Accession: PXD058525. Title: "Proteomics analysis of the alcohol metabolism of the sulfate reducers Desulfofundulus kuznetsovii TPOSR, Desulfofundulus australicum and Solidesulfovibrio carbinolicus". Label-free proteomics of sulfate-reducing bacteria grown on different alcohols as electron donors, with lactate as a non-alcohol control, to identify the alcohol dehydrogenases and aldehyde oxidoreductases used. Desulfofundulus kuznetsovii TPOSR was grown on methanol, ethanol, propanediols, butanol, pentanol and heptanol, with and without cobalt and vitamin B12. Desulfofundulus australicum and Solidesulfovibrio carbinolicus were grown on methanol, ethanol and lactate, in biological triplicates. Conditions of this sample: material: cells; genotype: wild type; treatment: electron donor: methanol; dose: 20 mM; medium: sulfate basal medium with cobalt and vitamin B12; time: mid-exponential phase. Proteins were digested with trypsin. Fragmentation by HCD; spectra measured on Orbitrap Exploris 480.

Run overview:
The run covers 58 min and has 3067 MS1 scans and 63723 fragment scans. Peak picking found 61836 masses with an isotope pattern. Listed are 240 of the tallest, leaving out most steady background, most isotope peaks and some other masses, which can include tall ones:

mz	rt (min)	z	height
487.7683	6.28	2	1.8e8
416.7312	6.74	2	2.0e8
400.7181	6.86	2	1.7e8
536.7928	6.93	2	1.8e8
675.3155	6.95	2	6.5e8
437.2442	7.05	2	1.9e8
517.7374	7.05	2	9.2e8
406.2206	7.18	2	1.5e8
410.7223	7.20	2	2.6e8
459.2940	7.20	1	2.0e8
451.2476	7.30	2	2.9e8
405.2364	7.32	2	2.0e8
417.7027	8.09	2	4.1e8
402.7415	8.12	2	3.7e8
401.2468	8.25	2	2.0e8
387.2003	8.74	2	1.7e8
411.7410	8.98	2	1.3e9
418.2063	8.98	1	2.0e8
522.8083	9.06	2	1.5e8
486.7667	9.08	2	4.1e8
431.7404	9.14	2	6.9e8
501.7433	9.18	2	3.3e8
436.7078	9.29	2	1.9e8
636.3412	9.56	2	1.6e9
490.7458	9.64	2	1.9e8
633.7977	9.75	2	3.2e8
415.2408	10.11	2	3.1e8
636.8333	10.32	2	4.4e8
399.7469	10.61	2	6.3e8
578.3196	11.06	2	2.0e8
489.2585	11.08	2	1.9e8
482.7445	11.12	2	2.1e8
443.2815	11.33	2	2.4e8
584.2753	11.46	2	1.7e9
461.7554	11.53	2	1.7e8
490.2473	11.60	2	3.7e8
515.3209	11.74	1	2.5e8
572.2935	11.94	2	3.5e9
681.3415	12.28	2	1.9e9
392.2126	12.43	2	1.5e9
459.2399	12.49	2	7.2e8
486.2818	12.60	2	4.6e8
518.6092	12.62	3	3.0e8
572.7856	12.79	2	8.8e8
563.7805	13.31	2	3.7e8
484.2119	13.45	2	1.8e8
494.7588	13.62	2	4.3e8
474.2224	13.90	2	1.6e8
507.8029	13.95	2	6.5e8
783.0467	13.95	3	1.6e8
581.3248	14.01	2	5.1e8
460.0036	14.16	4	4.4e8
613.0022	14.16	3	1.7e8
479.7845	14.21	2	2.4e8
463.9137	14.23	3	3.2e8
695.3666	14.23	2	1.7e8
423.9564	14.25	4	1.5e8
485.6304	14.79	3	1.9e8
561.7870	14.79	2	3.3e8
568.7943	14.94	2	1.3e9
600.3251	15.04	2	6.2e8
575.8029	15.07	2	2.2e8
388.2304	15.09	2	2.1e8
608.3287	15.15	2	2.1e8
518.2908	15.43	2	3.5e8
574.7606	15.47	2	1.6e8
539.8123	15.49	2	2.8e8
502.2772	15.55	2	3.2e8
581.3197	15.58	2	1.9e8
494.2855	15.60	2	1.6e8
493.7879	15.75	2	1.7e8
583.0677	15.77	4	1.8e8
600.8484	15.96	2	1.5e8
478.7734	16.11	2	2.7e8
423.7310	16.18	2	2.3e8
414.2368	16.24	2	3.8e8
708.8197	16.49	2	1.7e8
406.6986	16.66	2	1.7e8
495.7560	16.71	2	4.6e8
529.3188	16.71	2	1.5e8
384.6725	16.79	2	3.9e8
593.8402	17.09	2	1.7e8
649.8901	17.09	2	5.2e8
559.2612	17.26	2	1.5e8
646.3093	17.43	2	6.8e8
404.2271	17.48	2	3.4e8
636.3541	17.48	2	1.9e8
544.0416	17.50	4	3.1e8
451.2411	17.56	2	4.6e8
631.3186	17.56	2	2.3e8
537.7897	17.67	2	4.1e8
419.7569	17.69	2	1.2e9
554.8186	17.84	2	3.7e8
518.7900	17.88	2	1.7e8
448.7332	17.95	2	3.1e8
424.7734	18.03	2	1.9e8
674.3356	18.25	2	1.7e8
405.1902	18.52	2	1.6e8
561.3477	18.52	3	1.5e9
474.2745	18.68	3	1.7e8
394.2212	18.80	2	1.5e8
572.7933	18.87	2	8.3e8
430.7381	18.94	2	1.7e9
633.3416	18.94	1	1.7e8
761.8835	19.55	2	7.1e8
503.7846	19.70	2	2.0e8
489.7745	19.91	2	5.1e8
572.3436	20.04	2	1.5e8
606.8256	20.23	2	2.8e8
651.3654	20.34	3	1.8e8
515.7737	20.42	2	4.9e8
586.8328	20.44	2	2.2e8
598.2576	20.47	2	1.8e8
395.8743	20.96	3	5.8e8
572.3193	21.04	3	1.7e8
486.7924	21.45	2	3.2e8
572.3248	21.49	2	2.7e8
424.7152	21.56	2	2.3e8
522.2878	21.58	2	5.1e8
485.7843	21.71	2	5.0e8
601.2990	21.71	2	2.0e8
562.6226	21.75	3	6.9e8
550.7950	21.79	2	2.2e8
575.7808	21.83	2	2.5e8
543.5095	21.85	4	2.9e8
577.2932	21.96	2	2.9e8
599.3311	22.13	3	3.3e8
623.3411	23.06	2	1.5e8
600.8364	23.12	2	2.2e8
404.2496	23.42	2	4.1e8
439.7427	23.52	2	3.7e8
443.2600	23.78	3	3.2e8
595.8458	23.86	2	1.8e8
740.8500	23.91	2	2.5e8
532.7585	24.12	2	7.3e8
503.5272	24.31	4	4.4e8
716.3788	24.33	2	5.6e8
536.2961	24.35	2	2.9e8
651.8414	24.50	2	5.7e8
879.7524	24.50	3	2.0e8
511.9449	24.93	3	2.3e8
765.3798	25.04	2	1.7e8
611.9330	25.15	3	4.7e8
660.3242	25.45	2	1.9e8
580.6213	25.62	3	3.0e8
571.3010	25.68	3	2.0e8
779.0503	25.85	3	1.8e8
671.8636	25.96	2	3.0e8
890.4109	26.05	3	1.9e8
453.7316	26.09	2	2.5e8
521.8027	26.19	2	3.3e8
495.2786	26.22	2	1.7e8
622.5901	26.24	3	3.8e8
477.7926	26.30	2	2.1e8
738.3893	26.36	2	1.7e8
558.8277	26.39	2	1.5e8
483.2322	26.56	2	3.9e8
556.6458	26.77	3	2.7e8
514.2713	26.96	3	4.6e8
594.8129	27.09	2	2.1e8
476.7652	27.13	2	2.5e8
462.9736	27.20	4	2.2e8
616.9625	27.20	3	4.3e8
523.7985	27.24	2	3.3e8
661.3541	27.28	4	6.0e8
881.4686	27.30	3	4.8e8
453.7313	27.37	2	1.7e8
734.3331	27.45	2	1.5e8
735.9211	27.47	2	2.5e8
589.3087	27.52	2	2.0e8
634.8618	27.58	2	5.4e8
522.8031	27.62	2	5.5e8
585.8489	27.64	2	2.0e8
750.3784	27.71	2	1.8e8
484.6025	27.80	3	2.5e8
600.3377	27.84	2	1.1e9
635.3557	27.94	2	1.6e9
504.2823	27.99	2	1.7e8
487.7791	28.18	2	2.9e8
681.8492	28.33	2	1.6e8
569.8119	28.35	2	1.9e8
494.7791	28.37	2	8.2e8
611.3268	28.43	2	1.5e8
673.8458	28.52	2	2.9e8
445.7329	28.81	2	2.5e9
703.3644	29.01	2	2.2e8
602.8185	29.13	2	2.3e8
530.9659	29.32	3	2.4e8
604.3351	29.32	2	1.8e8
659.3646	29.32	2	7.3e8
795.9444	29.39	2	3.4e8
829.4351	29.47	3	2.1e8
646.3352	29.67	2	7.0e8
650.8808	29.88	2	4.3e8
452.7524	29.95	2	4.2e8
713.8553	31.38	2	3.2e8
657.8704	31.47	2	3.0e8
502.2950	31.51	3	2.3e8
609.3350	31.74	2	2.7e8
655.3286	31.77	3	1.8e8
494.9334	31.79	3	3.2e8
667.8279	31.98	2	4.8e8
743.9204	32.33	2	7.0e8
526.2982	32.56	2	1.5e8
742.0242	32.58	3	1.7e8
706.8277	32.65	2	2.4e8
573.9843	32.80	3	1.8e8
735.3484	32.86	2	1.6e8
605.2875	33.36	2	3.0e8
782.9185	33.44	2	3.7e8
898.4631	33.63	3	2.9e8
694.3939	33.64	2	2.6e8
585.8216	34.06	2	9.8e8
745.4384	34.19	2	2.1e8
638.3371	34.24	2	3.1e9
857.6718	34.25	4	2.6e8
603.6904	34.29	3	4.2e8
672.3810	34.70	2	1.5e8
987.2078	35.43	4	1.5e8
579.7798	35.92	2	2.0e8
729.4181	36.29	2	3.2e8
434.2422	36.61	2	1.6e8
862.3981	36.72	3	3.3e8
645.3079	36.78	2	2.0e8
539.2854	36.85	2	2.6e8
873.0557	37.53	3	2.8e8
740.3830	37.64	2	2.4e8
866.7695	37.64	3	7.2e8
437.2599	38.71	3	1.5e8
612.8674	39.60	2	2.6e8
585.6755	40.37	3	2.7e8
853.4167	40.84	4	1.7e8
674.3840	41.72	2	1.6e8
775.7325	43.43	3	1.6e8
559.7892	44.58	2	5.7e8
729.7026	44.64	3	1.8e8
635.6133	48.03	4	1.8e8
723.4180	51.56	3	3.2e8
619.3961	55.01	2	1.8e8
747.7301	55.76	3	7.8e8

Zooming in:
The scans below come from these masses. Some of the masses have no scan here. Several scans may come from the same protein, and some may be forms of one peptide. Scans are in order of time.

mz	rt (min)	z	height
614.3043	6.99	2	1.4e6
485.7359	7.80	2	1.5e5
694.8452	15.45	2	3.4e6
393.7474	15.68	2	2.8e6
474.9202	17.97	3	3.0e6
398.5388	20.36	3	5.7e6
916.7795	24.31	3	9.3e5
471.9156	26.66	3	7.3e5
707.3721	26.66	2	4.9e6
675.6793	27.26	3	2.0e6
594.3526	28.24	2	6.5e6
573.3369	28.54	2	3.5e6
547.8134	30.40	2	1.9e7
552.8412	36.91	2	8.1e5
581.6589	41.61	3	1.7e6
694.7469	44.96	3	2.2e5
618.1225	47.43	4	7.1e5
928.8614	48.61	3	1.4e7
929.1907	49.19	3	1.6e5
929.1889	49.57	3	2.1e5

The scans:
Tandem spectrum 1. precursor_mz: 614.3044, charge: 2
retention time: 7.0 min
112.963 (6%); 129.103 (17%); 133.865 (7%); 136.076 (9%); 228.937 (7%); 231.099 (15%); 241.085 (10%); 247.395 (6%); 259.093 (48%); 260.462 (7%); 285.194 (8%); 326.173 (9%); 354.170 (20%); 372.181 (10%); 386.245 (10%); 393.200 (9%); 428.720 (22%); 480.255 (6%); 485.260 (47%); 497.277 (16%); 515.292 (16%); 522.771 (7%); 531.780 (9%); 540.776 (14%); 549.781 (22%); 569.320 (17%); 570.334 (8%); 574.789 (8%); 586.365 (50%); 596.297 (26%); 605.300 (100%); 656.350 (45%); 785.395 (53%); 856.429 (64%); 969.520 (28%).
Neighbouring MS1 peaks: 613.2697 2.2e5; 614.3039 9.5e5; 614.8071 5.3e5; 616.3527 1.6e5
Possible sequences:
1. EELAESHRKE | firm, 99%
From: DNA-binding protein (C3Y92_17755, A0A4P6HS27, Solidesulfovibrio carbinolicus)
Peaks accounted for:
mz,ion
569.320,y(4)
656.350,y(5)
785.395,y(6)
393.200,y(6)^2
856.429,y(7)
428.720,y(7)^2
969.520,y(8)
485.260,y(8)^2
549.781,y(9)^2
259.093,b(2)
372.181,b(3)
540.776,b(9)^2
241.085,b(2)-H2O
354.170,b(3)-H2O
531.780,b(9)-H2O^2
231.099,a(2)
605.300,p-H2O^2

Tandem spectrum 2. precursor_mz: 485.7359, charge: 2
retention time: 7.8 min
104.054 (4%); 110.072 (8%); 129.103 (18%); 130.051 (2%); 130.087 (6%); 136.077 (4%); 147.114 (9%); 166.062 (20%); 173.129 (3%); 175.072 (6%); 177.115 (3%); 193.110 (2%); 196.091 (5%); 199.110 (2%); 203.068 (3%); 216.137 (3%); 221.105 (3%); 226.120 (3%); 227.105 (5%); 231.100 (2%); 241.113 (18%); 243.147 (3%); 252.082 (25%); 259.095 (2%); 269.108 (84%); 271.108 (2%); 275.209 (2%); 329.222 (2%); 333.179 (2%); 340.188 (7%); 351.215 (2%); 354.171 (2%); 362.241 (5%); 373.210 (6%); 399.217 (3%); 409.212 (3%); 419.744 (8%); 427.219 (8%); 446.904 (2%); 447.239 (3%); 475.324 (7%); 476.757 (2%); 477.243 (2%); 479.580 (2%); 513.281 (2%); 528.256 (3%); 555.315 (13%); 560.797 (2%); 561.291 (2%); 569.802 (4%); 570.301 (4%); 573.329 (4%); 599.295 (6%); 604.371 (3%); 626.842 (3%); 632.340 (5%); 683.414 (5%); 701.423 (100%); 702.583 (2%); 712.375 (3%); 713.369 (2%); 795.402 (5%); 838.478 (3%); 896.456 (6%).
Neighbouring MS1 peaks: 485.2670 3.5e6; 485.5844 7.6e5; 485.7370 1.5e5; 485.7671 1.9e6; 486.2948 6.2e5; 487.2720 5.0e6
Relative to scan 1, the neutral mass is about 257.14 Da lighter. The peaks in common include scan 1's b(2). Shifted by that mass: that scan's y(5) to 399.217 (y(3) here), y(6) to 528.256 (y(4) here), y(7) to 599.295 (y(5) here), y(8) to 712.375 (y(6) here).
Possible sequences:
1. EELAESHR | good, 90%
From: DNA-binding protein (C3Y92_17755, A0A4P6HS27, Solidesulfovibrio carbinolicus)
Peaks accounted for:
mz,ion
399.217,y(3)
528.256,y(4)
599.295,y(5)
712.375,y(6)
259.095,b(2)
354.171,b(3)-H2O
231.100,a(2)
110.072,Imm-H

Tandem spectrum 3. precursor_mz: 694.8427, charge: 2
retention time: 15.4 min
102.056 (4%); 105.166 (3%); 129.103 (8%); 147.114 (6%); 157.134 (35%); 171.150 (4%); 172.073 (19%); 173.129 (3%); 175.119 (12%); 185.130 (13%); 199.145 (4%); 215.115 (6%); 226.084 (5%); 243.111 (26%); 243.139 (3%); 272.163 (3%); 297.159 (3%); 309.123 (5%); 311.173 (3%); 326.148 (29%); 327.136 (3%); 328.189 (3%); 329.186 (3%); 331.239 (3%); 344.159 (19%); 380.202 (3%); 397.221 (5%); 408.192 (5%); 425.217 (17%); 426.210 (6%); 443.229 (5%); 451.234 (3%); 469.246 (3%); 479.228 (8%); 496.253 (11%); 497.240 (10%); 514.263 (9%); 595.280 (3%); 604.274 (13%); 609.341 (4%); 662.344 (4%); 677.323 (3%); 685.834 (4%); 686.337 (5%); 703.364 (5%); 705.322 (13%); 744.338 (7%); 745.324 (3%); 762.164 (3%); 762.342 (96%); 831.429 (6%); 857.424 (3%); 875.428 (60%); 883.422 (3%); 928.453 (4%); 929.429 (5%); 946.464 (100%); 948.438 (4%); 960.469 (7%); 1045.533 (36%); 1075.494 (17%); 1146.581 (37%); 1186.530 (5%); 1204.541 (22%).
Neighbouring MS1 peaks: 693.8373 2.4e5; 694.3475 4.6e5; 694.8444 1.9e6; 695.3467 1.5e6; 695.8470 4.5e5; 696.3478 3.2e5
Possible sequences:
1. NGATVAIGTGEQDR | firm, 99%
From: IMP cyclohydrolase (C3Y92_18775, A0A4P6I548, Solidesulfovibrio carbinolicus)
Peaks accounted for:
mz,ion
175.119,y(1)
604.274,y(5)
705.322,y(6)
762.342,y(7)
875.428,y(8)
946.464,y(9)
1045.533,y(10)
1146.581,y(11)
172.073,b(2)
243.111,b(3)
344.159,b(4)
443.229,b(5)
514.263,b(6)
744.338,y(7)-H2O
857.424,y(8)-H2O
928.453,y(9)-H2O
226.084,b(3)-NH3
326.148,b(4)-H2O
327.136,b(4)-NH3
425.217,b(5)-H2O
496.253,b(6)-H2O
497.240,b(6)-NH3
609.341,b(7)-H2O
215.115,a(3)
685.834,p-H2O^2
686.337,p-NH3^2
157.134,AI-CO internal
185.130,AI internal
272.163,ATV internal
329.186,GATV internal
102.056,Imm-E

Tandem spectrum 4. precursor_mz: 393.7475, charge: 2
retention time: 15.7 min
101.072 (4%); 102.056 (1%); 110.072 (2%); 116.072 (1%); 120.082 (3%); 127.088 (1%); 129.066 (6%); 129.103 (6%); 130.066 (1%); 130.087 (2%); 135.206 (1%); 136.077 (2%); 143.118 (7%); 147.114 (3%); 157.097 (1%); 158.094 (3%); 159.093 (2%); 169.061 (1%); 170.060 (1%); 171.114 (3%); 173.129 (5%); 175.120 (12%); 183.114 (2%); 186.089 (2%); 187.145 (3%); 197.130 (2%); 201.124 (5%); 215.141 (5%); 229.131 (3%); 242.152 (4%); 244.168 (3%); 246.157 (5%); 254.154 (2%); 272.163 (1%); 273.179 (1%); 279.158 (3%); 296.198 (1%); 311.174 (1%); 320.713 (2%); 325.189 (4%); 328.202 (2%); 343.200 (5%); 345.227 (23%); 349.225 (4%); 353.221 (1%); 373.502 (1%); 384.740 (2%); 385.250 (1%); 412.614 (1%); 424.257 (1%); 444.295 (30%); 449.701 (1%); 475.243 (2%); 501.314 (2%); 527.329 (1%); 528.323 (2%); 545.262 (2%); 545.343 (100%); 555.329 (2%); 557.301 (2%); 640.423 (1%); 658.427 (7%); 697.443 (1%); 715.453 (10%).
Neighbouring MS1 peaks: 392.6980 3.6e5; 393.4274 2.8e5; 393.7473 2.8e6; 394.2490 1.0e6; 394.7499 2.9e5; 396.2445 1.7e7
Possible sequences:
1. AGITVVAR | firm, 99%
From: IMP cyclohydrolase (C3Y92_18775, A0A4P6I548, Solidesulfovibrio carbinolicus)
Peaks accounted for:
mz,ion
175.120,y(1)
246.157,y(2)
345.227,y(3)
444.295,y(4)
545.343,y(5)
273.179,y(5)^2
658.427,y(6)
715.453,y(7)
129.066,b(2)
242.152,b(3)
343.200,b(4)
158.094,y(1)-NH3
229.131,y(2)-NH3
328.202,y(3)-NH3
527.329,y(5)-H2O
640.423,y(6)-H2O
320.713,y(6)-H2O^2
697.443,y(7)-H2O
349.225,y(7)-H2O^2
325.189,b(4)-H2O
424.257,b(5)-H2O
101.072,a(2)
384.740,p-H2O^2
143.118,GI-CO internal
171.114,GI internal
173.129,TV-CO internal
183.114,TV-H2O internal
187.145,IT-CO internal
197.130,IT-H2O internal
201.124,TV internal
215.141,IT internal
254.154,GIT-H2O internal
272.163,GIT internal

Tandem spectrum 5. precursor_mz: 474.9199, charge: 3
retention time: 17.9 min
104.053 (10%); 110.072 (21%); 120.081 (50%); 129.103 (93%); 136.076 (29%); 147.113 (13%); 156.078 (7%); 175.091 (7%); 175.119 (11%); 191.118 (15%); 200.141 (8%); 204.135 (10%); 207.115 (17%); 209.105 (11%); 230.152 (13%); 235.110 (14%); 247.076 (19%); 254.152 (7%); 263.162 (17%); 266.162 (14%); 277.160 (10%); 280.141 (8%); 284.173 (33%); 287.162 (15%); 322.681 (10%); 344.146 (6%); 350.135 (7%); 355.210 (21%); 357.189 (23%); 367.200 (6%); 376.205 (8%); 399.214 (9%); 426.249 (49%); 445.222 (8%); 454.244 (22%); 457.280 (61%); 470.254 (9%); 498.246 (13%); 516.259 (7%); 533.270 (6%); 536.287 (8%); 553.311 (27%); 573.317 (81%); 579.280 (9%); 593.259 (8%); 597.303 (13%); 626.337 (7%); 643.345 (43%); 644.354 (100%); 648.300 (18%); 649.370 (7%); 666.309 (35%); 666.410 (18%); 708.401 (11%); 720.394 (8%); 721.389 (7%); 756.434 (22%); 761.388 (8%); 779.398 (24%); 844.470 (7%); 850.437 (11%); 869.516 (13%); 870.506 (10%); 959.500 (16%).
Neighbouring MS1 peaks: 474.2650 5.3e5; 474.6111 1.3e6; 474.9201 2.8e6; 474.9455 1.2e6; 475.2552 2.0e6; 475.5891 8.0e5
Possible sequences:
1. TKYADSLAFAAHK | firm, 99%
From: IMP cyclohydrolase (C3Y92_18775, A0A4P6I548, Solidesulfovibrio carbinolicus)
Peaks accounted for:
mz,ion
147.113,y(1)
284.173,y(2)
355.210,y(3)
426.249,y(4)
573.317,y(5)
287.162,y(5)^2
644.354,y(6)
322.681,y(6)^2
844.470,y(8)
959.500,y(9)
597.303,y(11)^2
230.152,b(2)
579.280,b(5)
666.309,b(6)
779.398,b(7)
850.437,b(8)
129.103,y(1)-H2O
266.162,y(2)-H2O
648.300,b(6)-H2O
761.388,b(7)-H2O
207.115,YA-CO internal
209.105,AH internal
235.110,YA internal
280.141,AAH internal
350.135,YAD internal
110.072,Imm-H
120.081,Imm-F
136.076,Imm-Y
Probably co-isolated: KNNPVLIGEPGVGK, 3+, precursor 474.61. Ions: y(2) 204.135, b(3) 357.189, b(4) 454.244, y(5) 457.280, b(5) 553.311, y(7) 643.345, y(9) 869.516

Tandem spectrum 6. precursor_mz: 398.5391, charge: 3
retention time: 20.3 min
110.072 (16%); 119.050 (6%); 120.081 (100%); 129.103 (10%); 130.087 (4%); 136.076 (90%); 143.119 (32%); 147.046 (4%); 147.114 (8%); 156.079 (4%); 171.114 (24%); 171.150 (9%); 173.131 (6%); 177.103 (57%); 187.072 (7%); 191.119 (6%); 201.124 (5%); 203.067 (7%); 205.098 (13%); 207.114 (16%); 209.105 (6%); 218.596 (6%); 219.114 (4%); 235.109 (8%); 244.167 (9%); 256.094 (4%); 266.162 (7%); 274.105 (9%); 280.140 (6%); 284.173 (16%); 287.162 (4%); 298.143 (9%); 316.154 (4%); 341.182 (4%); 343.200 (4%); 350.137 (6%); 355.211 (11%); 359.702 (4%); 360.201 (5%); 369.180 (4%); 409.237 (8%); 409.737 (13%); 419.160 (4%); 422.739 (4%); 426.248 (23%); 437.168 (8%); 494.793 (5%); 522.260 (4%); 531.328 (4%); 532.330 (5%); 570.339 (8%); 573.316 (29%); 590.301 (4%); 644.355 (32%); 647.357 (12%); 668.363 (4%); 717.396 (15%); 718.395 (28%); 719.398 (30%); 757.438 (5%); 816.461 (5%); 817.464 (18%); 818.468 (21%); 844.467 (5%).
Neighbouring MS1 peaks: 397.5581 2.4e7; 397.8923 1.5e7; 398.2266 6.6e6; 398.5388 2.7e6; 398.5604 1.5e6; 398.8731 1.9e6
Compared with scan 5, the neutral mass is about 229.14 Da lighter. Recurring here: scan 5's y(1), y(2), y(3), y(4), y(5), y(5)^2, y(6) and y(8). Shifted by that mass: scan 5's b(5) to 350.137 (b(3) here), b(6) to 437.168 (b(4) here).
Possible sequences:
1. YADSLAFAAHK | firm, 99%
From: IMP cyclohydrolase (C3Y92_18775, A0A4P6I548, Solidesulfovibrio carbinolicus)
Peaks accounted for:
mz,ion
147.114,y(1)
284.173,y(2)
355.211,y(3)
426.248,y(4)
573.316,y(5)
287.162,y(5)^2
644.355,y(6)
757.438,y(7)
844.467,y(8)
422.739,y(8)^2
235.109,b(2)
350.137,b(3)
437.168,b(4)
129.103,y(1)-H2O
130.087,y(1)-NH3
266.162,y(2)-H2O
419.160,b(4)-H2O
207.114,a(2)
173.131,SL-CO internal
187.072,AD internal
191.119,AF-CO internal
201.124,SL internal
203.067,DS internal
209.105,AH internal
219.114,AF internal
256.094,ADS-H2O internal
274.105,ADS internal
280.140,AAH internal
298.143,DSL-H2O internal
316.154,DSL internal
110.072,Imm-H
120.081,Imm-F
136.076,Imm-Y

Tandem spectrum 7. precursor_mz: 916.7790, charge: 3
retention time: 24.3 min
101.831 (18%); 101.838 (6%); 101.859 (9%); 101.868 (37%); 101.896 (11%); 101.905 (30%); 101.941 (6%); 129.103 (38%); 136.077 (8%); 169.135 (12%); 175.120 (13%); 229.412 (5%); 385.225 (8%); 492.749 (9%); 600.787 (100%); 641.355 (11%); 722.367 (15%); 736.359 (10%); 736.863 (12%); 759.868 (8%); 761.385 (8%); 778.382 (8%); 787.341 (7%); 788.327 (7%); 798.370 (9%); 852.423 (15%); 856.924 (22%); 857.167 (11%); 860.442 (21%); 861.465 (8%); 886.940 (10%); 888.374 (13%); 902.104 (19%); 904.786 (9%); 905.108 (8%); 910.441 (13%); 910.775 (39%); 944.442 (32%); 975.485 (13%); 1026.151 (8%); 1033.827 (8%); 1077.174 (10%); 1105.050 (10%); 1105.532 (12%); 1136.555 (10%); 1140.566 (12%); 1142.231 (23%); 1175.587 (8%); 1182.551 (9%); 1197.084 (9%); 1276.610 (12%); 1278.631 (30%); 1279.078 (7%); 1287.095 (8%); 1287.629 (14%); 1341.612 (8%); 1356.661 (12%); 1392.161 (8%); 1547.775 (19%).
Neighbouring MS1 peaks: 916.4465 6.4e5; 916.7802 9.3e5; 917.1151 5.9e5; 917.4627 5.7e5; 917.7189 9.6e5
Possible sequences:
1. LRDRAENETDTGITAEDVSEQIER picked at isotope +1 | good, 90%
From: DNA-binding protein (C3Y92_17755, A0A4P6HS27, Solidesulfovibrio carbinolicus)
Peaks accounted for:
mz,ion
175.120,y(1)
761.385,y(6)
860.442,y(7)
975.485,y(8)
1276.610,y(11)
1547.775,y(14)
385.225,b(3)
492.749,b(8)^2
600.787,b(10)^2
736.359,b(13)^2
886.940,b(16)^2
944.442,b(17)^2
1287.095,b(23)^2
1182.551,b(10)-H2O
1341.612,b(12)-NH3
778.382,b(14)-NH3^2
910.441,p-H2O^3
910.775,p-NH3^3
736.863,b(13)^2 13C

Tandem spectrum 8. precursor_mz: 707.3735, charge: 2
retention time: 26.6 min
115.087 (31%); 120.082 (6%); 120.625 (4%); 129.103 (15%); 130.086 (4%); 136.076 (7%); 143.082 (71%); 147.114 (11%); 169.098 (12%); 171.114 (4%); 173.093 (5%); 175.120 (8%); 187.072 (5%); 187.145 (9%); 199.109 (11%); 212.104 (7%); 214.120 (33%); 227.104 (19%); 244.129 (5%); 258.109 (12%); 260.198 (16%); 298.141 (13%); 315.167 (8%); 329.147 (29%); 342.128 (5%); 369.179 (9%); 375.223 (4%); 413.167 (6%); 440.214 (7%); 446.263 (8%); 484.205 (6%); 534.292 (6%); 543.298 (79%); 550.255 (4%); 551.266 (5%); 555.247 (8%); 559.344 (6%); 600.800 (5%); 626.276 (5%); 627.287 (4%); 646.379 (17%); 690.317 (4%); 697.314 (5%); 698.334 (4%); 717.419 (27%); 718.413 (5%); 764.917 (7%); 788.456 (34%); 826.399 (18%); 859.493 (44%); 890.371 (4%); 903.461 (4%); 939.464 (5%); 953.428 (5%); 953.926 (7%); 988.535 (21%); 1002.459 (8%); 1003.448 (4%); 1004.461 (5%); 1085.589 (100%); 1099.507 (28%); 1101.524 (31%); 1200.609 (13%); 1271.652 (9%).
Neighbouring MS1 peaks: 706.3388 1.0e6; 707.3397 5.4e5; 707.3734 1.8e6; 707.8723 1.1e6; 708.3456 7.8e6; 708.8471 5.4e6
Possible sequences:
1. AAADPEAAASLADIK | firm, 99%
From: IMP cyclohydrolase (C3Y92_18775, A0A4P6I548, Solidesulfovibrio carbinolicus)
Peaks accounted for:
mz,ion
147.114,y(1)
260.198,y(2)
375.223,y(3)
446.263,y(4)
559.344,y(5)
646.379,y(6)
717.419,y(7)
788.456,y(8)
859.493,y(9)
988.535,y(10)
1085.589,y(11)
543.298,y(11)^2
1200.609,y(12)
1271.652,y(13)
143.082,b(2)
214.120,b(3)
329.147,b(4)
555.247,b(6)
626.276,b(7)
697.314,b(8)
129.103,y(1)-H2O
130.086,y(1)-NH3
534.292,y(11)-H2O^2
115.087,a(2)
187.072,AD internal
199.109,PE-CO internal
227.104,PE internal
258.109,AAD internal
298.141,PEA internal
369.179,PEAA internal
413.167,ADPE internal
440.214,PEAAA internal

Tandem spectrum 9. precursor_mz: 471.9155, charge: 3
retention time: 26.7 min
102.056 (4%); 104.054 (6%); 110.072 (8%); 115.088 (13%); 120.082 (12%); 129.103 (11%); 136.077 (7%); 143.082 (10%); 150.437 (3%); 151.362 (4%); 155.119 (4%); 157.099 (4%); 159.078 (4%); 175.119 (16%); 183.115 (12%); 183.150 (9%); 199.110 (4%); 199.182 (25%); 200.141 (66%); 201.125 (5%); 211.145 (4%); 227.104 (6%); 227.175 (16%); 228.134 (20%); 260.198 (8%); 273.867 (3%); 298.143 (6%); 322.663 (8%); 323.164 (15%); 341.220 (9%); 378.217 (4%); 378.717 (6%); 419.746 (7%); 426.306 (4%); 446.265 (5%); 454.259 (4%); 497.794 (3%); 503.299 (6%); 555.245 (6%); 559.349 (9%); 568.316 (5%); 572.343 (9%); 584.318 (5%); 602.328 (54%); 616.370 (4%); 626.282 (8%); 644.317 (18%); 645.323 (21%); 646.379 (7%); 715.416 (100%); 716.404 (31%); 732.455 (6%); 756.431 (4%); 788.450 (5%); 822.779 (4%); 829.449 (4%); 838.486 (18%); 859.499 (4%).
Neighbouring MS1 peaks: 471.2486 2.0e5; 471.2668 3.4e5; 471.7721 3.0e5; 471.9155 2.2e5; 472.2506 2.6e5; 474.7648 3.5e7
The same neutral mass as scan 8, in a different charge state and at about the same time. The peaks in common include scan 8's b(6), b(7), y(2), y(4), y(5), y(6), y(8) and y(9).
Possible sequences:
1. AAADPEAAASLADIK | good, 90%
From: IMP cyclohydrolase (C3Y92_18775, A0A4P6I548, Solidesulfovibrio carbinolicus)
Peaks accounted for:
mz,ion
260.198,y(2)
446.265,y(4)
559.349,y(5)
646.379,y(6)
788.450,y(8)
859.499,y(9)
143.082,b(2)
555.245,b(6)
626.282,b(7)
129.103,y(1)-H2O
115.088,a(2)
102.056,Imm-E

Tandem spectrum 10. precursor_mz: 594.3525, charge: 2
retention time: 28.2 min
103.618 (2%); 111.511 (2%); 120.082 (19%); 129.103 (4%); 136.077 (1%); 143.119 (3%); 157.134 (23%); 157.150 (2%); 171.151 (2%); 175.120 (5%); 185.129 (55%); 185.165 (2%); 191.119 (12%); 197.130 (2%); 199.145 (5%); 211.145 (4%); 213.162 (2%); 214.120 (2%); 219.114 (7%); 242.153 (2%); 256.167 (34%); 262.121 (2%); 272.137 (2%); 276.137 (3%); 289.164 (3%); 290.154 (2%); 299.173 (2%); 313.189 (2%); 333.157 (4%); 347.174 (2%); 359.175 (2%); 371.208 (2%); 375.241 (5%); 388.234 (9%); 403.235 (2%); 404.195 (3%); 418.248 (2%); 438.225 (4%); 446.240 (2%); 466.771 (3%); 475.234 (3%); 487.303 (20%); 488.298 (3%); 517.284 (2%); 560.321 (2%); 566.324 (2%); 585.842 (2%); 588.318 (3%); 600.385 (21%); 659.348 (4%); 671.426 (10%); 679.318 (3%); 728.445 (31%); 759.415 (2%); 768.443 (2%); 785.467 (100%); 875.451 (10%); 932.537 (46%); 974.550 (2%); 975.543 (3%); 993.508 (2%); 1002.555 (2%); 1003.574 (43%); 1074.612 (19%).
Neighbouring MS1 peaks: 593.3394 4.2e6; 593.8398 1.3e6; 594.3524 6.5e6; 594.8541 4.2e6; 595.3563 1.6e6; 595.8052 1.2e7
Possible sequences:
1. IAAFGGAIVVNR | firm, 99%
From: IMP cyclohydrolase (C3Y92_18775, A0A4P6I548, Solidesulfovibrio carbinolicus)
Peaks accounted for:
mz,ion
175.120,y(1)
289.164,y(2)
388.234,y(3)
487.303,y(4)
600.385,y(5)
671.426,y(6)
728.445,y(7)
785.467,y(8)
932.537,y(9)
466.771,y(9)^2
1003.574,y(10)
1074.612,y(11)
185.129,b(2)
256.167,b(3)
403.235,b(4)
517.284,b(6)
588.318,b(7)
272.137,y(2)-NH3
371.208,y(3)-NH3
768.443,y(8)-NH3
157.134,a(2)
375.241,a(4)
560.321,a(7)
585.842,p-NH3^2
171.151,VV-CO internal
185.165,IV-CO internal
191.119,AF-CO internal
199.145,VV internal
213.162,IV internal
214.120,VN internal
219.114,AF internal
242.153,GAI internal
262.121,FGG internal
276.137,AFG internal
290.154,AAF internal
299.173,GGAI internal
313.189,VVN internal
333.157,AFGG internal
347.174,AAFG internal
120.082,Imm-F

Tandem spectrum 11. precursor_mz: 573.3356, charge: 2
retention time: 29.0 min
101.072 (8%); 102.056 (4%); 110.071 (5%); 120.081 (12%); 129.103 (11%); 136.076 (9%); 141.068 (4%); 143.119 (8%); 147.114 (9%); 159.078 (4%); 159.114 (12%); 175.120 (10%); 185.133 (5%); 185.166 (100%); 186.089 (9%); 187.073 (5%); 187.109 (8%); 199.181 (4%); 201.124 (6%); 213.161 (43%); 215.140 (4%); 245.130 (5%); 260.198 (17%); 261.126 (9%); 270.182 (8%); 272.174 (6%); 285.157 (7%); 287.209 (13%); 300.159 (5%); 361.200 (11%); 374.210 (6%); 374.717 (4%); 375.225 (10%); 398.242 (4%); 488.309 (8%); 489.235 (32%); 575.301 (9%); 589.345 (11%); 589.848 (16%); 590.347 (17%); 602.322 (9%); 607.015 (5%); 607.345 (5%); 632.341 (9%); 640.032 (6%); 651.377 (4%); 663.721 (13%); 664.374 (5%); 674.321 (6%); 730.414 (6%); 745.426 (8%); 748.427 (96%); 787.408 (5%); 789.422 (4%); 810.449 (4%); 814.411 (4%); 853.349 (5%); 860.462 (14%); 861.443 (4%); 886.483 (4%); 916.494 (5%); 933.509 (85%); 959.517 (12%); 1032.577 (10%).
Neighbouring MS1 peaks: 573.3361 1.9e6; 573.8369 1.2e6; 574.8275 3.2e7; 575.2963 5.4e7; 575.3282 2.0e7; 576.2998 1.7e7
Possible sequences:
1. LVGQPYLDLK | firm, 99%
From: IMP cyclohydrolase (C3Y92_18775, A0A4P6I548, Solidesulfovibrio carbinolicus)
Peaks accounted for:
mz,ion
147.114,y(1)
260.198,y(2)
375.225,y(3)
488.309,y(4)
651.377,y(5)
748.427,y(6)
374.717,y(6)^2
933.509,y(8)
1032.577,y(9)
213.161,b(2)
270.182,b(3)
398.242,b(4)
129.103,y(1)-H2O
730.414,y(6)-H2O
185.166,a(2)
186.089,GQ internal
261.126,PY internal
285.157,VGQ internal
374.210,PYL internal
489.235,PYLD internal
602.322,PYLDL internal
101.072,Imm-Q
136.076,Imm-Y

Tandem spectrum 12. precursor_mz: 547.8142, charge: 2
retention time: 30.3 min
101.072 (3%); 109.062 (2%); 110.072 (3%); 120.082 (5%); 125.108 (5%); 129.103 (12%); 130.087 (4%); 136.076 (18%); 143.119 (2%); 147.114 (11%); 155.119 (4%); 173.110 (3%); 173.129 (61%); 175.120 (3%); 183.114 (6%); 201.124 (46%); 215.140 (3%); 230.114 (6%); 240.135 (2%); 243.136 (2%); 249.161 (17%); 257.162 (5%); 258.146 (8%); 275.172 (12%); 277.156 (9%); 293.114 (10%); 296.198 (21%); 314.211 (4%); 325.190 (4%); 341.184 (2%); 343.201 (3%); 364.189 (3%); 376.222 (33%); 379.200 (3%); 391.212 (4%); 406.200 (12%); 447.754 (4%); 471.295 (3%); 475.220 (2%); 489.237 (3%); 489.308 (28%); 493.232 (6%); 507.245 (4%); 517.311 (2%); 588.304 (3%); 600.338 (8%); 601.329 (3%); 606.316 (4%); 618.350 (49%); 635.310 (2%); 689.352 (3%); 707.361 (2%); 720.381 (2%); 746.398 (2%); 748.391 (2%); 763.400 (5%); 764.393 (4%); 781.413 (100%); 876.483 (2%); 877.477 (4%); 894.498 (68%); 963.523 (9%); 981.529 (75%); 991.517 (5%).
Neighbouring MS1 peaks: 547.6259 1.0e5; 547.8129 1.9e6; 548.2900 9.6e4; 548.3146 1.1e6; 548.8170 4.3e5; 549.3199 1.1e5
Possible sequences:
1. LSLYELTQK | firm, 99%
From: IMP cyclohydrolase (C3Y92_18775, A0A4P6I548, Solidesulfovibrio carbinolicus)
Peaks accounted for:
mz,ion
147.114,y(1)
275.172,y(2)
376.222,y(3)
489.308,y(4)
618.350,y(5)
781.413,y(6)
391.212,y(6)^2
894.498,y(7)
447.754,y(7)^2
981.529,y(8)
201.124,b(2)
314.211,b(3)
606.316,b(5)
129.103,y(1)-H2O
130.087,y(1)-NH3
257.162,y(2)-H2O
258.146,y(2)-NH3
471.295,y(4)-H2O
600.338,y(5)-H2O
601.329,y(5)-NH3
763.400,y(6)-H2O
764.393,y(6)-NH3
876.483,y(7)-H2O
877.477,y(7)-NH3
963.523,y(8)-H2O
183.114,b(2)-H2O
296.198,b(3)-H2O
588.304,b(5)-H2O
173.129,a(2)
215.140,LT internal
230.114,TQ internal
243.136,EL internal
249.161,LY-CO internal
277.156,LY internal
293.114,YE internal
325.190,LTQ-H2O internal
343.201,LTQ internal
364.189,SLY internal
406.200,LYE internal
493.232,SLYE internal
507.245,YELT internal
101.072,Imm-Q
136.076,Imm-Y

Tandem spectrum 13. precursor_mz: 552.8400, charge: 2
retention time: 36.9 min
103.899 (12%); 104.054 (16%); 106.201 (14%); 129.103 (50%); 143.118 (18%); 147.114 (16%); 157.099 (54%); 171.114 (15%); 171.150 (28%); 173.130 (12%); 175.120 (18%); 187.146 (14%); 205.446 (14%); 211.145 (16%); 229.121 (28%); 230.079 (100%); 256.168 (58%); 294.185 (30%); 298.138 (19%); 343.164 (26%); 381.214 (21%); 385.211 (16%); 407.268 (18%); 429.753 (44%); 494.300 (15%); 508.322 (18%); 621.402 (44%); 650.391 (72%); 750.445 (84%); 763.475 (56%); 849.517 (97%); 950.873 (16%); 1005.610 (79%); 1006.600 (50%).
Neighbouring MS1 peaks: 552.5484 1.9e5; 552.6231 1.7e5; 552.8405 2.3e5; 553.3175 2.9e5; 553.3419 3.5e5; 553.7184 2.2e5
Possible sequences:
1. VGVVELTIFK | firm, 99%
From: IMP cyclohydrolase (C3Y92_18775, A0A4P6I548, Solidesulfovibrio carbinolicus)
Peaks accounted for:
mz,ion
147.114,y(1)
294.185,y(2)
407.268,y(3)
508.322,y(4)
621.402,y(5)
750.445,y(6)
849.517,y(7)
1005.610,y(9)
157.099,b(2)
256.168,b(3)
494.300,y(9)-H2O^2
129.103,a(2)
229.121,VE internal
385.211,GVVE internal
Probably co-isolated: DNILGVLYAK, 2+, precursor 553.32. Ions: b(2) 230.079, b(3) 343.164, y(3) 381.214, y(6) 650.391, y(7) 763.475

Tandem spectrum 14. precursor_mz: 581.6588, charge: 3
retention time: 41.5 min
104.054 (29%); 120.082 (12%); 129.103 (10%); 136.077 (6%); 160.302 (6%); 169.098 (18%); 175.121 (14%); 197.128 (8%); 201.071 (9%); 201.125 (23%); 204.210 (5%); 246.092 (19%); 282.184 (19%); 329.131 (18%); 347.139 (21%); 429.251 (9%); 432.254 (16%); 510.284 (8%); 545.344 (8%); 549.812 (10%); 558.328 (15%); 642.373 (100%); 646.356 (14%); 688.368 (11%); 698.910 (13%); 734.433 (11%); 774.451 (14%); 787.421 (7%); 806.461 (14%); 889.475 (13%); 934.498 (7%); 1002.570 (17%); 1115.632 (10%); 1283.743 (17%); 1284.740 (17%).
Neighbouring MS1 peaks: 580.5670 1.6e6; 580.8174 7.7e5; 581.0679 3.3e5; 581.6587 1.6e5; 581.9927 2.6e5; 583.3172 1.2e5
Possible sequences:
1. MNTIPALIDKAEASLR | firm, 99%
From: DNA-binding protein (C3Y92_17755, A0A4P6HS27, Solidesulfovibrio carbinolicus)
Peaks accounted for:
mz,ion
175.121,y(1)
646.356,y(6)
774.451,y(7)
889.475,y(8)
1002.570,y(9)
1115.632,y(10)
558.328,y(10)^2
1283.743,y(12)
642.373,y(12)^2
698.910,y(13)^2
806.461,y(15)^2
246.092,b(2)
347.139,b(3)
429.251,y(4)-NH3
549.812,y(10)-NH3^2
329.131,b(3)-H2O
169.098,PA internal
201.125,SL internal
282.184,IPA internal
104.054,Imm-M
1284.740,y(12) 13C

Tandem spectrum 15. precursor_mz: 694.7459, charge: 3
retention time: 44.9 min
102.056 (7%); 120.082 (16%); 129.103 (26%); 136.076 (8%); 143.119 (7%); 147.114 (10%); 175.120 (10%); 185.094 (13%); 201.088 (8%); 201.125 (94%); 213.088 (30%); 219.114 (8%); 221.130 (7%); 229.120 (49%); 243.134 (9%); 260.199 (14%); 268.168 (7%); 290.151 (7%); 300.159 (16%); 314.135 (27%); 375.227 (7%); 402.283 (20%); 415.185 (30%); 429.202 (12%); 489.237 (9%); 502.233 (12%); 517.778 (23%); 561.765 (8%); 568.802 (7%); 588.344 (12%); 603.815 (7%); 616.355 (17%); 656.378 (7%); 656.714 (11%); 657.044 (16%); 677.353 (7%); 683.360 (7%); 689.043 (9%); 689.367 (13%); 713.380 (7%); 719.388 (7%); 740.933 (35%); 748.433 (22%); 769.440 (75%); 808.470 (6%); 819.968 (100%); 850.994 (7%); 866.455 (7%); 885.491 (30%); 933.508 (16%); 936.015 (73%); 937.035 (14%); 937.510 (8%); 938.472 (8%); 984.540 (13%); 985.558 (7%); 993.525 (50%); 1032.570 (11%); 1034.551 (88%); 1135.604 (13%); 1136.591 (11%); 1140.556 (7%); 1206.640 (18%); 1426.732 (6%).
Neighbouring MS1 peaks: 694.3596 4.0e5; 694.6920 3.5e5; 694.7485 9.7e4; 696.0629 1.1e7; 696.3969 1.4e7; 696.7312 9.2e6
Possible sequences:
1. LPGLAQLDKLVGQPYLDLK picked at isotope +1 | good, 90%
From: IMP cyclohydrolase (C3Y92_18775, A0A4P6I548, Solidesulfovibrio carbinolicus)
Peaks accounted for:
mz,ion
147.114,y(1)
260.199,y(2)
375.227,y(3)
748.433,y(6)
933.508,y(8)
1032.570,y(9)
850.994,y(15)^2
656.714,y(18)^3
268.168,b(3)
808.470,b(8)
129.103,y(1)-H2O
136.076,Imm-Y
657.044,y(18)^3 13C

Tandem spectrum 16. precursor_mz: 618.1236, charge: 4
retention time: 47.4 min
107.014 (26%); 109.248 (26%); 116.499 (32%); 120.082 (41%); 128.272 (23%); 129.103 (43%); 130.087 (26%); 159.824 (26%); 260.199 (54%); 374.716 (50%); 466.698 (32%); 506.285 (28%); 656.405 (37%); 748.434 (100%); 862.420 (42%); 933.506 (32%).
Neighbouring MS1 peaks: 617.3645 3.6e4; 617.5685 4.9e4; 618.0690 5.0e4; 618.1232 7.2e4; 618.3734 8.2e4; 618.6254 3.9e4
Against scan 11, the neutral mass is about 1323.81 Da heavier. Recurring here: that scan's y(2), y(6), y(6)^2 and y(8).
Possible sequences:
1. IFKLPGLAQLDKLVGQPYLDLK | tentative, 60%
2. anything else | tentative, 40%
From: IMP cyclohydrolase (C3Y92_18775, A0A4P6I548, Solidesulfovibrio carbinolicus), if the peptide is right
Peaks accounted for:
mz,ion
260.199,y(2)
748.434,y(6)
374.716,y(6)^2
933.506,y(8)
656.405,b(6)
129.103,y(1)-H2O
130.087,y(1)-NH3
120.082,Imm-F

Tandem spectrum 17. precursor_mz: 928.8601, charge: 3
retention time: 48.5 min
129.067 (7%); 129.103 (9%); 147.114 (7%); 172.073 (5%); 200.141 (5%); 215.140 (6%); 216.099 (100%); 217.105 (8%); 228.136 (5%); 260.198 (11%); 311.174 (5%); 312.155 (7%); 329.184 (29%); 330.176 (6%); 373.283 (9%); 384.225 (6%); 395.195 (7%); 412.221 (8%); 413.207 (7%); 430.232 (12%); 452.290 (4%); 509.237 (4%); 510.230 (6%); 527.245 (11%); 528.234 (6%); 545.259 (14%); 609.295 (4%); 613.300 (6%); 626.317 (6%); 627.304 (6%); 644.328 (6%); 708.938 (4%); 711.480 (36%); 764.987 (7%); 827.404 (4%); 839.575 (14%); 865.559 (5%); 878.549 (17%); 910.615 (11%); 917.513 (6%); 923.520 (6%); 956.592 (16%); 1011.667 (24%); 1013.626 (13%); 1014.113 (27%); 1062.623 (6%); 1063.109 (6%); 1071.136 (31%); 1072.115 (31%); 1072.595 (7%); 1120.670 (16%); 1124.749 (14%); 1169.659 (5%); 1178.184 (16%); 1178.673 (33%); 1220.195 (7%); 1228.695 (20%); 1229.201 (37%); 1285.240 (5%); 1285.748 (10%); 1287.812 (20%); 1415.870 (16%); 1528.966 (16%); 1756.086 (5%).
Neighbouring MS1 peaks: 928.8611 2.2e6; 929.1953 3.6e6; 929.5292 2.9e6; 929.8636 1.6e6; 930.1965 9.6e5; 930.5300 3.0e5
Possible sequences:
1. TNLTDVDNGVNILQYLTAKPAAVILK | firm, 99%
From: IMP cyclohydrolase (C3Y92_18775, A0A4P6I548, Solidesulfovibrio carbinolicus)
Peaks accounted for:
mz,ion
147.114,y(1)
260.198,y(2)
373.283,y(3)
711.480,y(7)
839.575,y(8)
910.615,y(9)
1011.667,y(10)
1124.749,y(11)
1287.812,y(12)
1415.870,y(13)
1528.966,y(14)
764.987,y(14)^2
1756.086,y(16)
878.549,y(16)^2
956.592,y(18)^2
1013.626,y(19)^2
1071.136,y(20)^2
1120.670,y(21)^2
1178.184,y(22)^2
1228.695,y(23)^2
1285.240,y(24)^2
216.099,b(2)
329.184,b(3)
430.232,b(4)
545.259,b(5)
644.328,b(6)
129.103,y(1)-H2O
1062.623,y(20)-NH3^2
1169.659,y(22)-NH3^2
1220.195,y(23)-NH3^2
311.174,b(3)-H2O
312.155,b(3)-NH3
412.221,b(4)-H2O
413.207,b(4)-NH3
527.245,b(5)-H2O
528.234,b(5)-NH3
626.317,b(6)-H2O
627.304,b(6)-NH3
172.073,NG internal
200.141,AK internal
215.140,LT internal
228.136,NL internal
384.225,GVNI internal
452.290,PAAVI internal
1229.201,y(23)^2 13C
1285.748,y(24)^2 13C

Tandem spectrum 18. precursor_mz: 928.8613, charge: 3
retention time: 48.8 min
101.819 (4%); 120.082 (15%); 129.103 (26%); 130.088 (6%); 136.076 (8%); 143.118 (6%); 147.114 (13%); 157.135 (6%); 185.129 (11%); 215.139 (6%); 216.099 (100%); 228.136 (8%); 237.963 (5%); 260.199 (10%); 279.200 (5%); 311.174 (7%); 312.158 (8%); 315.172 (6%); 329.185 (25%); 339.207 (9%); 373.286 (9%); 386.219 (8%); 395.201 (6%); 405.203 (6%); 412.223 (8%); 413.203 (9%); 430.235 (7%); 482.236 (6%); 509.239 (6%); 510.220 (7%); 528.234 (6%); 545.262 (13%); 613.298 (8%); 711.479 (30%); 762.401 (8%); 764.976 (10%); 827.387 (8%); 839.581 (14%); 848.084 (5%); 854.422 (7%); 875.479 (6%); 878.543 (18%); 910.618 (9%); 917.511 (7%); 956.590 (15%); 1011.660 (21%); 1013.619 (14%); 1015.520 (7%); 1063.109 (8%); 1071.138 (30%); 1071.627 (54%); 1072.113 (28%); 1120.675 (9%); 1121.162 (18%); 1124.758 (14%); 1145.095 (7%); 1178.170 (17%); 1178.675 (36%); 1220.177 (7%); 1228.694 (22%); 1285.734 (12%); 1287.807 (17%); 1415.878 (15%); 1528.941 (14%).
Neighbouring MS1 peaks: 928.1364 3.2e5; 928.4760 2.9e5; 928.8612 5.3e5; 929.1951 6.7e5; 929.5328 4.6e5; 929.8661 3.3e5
Same precursor as scan 17 and at about the same time. Shared peaks include scan 17's y(14)^2, y(16)^2, y(18)^2, y(19)^2, y(20)^2, y(21)^2, y(22)^2 and y(23)^2.
Possible sequences:
1. TNLTDVDNGVNILQYLTAKPAAVILK | firm, 99%
From: IMP cyclohydrolase (C3Y92_18775, A0A4P6I548, Solidesulfovibrio carbinolicus)
Peaks accounted for:
mz,ion
147.114,y(1)
260.199,y(2)
373.286,y(3)
711.479,y(7)
839.581,y(8)
910.618,y(9)
1011.660,y(10)
1124.758,y(11)
1287.807,y(12)
1415.878,y(13)
1528.941,y(14)
764.976,y(14)^2
878.543,y(16)^2
956.590,y(18)^2
1013.619,y(19)^2
1071.138,y(20)^2
1120.675,y(21)^2
1178.170,y(22)^2
1228.694,y(23)^2
216.099,b(2)
329.185,b(3)
430.235,b(4)
545.262,b(5)
129.103,y(1)-H2O
130.088,y(1)-NH3
1220.177,y(23)-NH3^2
311.174,b(3)-H2O
312.158,b(3)-NH3
412.223,b(4)-H2O
413.203,b(4)-NH3
528.234,b(5)-NH3
215.139,LT internal
228.136,NL internal
339.207,PAAV internal
136.076,Imm-Y
1178.675,y(22)^2 13C

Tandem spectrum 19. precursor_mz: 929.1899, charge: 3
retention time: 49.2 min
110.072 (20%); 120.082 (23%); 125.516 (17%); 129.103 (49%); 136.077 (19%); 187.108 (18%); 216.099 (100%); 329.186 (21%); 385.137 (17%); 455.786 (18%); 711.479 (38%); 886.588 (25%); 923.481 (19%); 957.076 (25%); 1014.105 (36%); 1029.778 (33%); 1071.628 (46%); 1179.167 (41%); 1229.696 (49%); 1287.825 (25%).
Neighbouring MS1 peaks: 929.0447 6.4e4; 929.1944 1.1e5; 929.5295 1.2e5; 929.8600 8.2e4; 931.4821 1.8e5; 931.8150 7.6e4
Possible sequences:
1. TNLTDVDN[Deamidated]GVNILQYLTAKPAAVILK | speculative, 30%
2. TNLTDVDNGVN[Deamidated]ILQYLTAKPAAVILK | speculative, 25%
3. anything else | tentative, 45%
The peaks do not settle the modification site.
From: IMP cyclohydrolase (C3Y92_18775, A0A4P6I548, Solidesulfovibrio carbinolicus), if the peptide is right
Fragments explained for the first candidate:
mz,ion
711.479,y(7)
1287.825,y(12)
1014.105,y(19)^2
1071.628,y(20)^2
216.099,b(2)
329.186,b(3)
129.103,y(1)-H2O
136.077,Imm-Y

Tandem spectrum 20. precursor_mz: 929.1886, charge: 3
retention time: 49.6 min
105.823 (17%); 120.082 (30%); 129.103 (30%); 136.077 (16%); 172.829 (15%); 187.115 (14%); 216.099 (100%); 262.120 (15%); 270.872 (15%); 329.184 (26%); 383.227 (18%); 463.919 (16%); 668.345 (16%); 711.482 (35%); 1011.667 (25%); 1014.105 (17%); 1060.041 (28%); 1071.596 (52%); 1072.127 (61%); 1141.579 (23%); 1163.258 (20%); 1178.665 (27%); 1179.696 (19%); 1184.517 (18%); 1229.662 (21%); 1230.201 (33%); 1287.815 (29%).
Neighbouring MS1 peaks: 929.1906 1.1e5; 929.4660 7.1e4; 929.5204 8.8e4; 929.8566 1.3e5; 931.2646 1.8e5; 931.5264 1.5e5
Compared with scan 18, this peptide measures about 0.98 Da heavier. Shared peaks include that scan's b(2), b(3), y(7), y(10) and y(12). Shifted by that mass, divided by the ion's charge: that scan's y(19)^2 to 1014.105, y(22)^2 to 1178.665.
Possible sequences:
1. TNLTDVDN[Deamidated]GVNILQYLTAKPAAVILK | fair, 65%
2. TNLTDVDNGVN[Deamidated]ILQYLTAKPAAVILK | speculative, 15%
3. anything else | speculative, 20%
The peaks do not settle the modification site.
From: IMP cyclohydrolase (C3Y92_18775, A0A4P6I548, Solidesulfovibrio carbinolicus), if the peptide is right
Fragments explained for the first candidate:
mz,ion
711.482,y(7)
1011.667,y(10)
1287.815,y(12)
1014.105,y(19)^2
1178.665,y(22)^2
216.099,b(2)
329.184,b(3)
129.103,y(1)-H2O
136.077,Imm-Y

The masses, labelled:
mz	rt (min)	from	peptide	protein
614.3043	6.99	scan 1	EELAESHRKE	DNA-binding protein (A0A4P6HS27)
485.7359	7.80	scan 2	EELAESHR	DNA-binding protein (A0A4P6HS27)
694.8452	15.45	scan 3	NGATVAIGTGEQDR	IMP cyclohydrolase (A0A4P6I548)
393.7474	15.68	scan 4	AGITVVAR	IMP cyclohydrolase (A0A4P6I548)
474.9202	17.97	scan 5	TKYADSLAFAAHK	IMP cyclohydrolase (A0A4P6I548)
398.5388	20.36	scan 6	YADSLAFAAHK	IMP cyclohydrolase (A0A4P6I548)
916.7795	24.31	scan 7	LRDRAENETDTGITAEDVSEQIER picked at isotope +1	DNA-binding protein (A0A4P6HS27)
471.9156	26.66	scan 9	AAADPEAAASLADIK	IMP cyclohydrolase (A0A4P6I548)
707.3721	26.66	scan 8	AAADPEAAASLADIK	IMP cyclohydrolase (A0A4P6I548)
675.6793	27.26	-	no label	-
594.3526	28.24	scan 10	IAAFGGAIVVNR	IMP cyclohydrolase (A0A4P6I548)
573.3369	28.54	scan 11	LVGQPYLDLK	IMP cyclohydrolase (A0A4P6I548)
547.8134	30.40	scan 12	LSLYELTQK	IMP cyclohydrolase (A0A4P6I548)
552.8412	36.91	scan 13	VGVVELTIFK	IMP cyclohydrolase (A0A4P6I548)
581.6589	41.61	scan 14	MNTIPALIDKAEASLR	DNA-binding protein (A0A4P6HS27)
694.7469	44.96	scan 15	LPGLAQLDKLVGQPYLDLK picked at isotope +1	IMP cyclohydrolase (A0A4P6I548)
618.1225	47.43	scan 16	IFKLPGLAQLDKLVGQPYLDLK (uncertain)	IMP cyclohydrolase (A0A4P6I548), if the peptide is right
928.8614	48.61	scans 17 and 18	TNLTDVDNGVNILQYLTAKPAAVILK	IMP cyclohydrolase (A0A4P6I548)
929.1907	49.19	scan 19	TNLTDVDN[Deamidated]GVNILQYLTAKPAAVILK (only a guess)	IMP cyclohydrolase (A0A4P6I548), if the peptide is right
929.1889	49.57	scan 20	TNLTDVDN[Deamidated]GVNILQYLTAKPAAVILK (uncertain)	IMP cyclohydrolase (A0A4P6I548), if the peptide is right

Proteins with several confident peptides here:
- Scans 1, 2, 7 and 14: 4 peptides of DNA-binding protein (C3Y92_17755, A0A4P6HS27, Solidesulfovibrio carbinolicus). These scans cover residues 1-16, 87-110 and 120-129 of its 129 residues.
- Scans 3, 4, 5, 6, 8, 9, 10, 11, 12, 13, 15, 17 and 18: 11 peptides of IMP cyclohydrolase (C3Y92_18775, A0A4P6I548, Solidesulfovibrio carbinolicus). These scans cover residues 98-123, 150-161, 203-221, 253-260, 290-313 and 316-352 of its 425 residues. Scans 16, 19 and 20 may belong here too.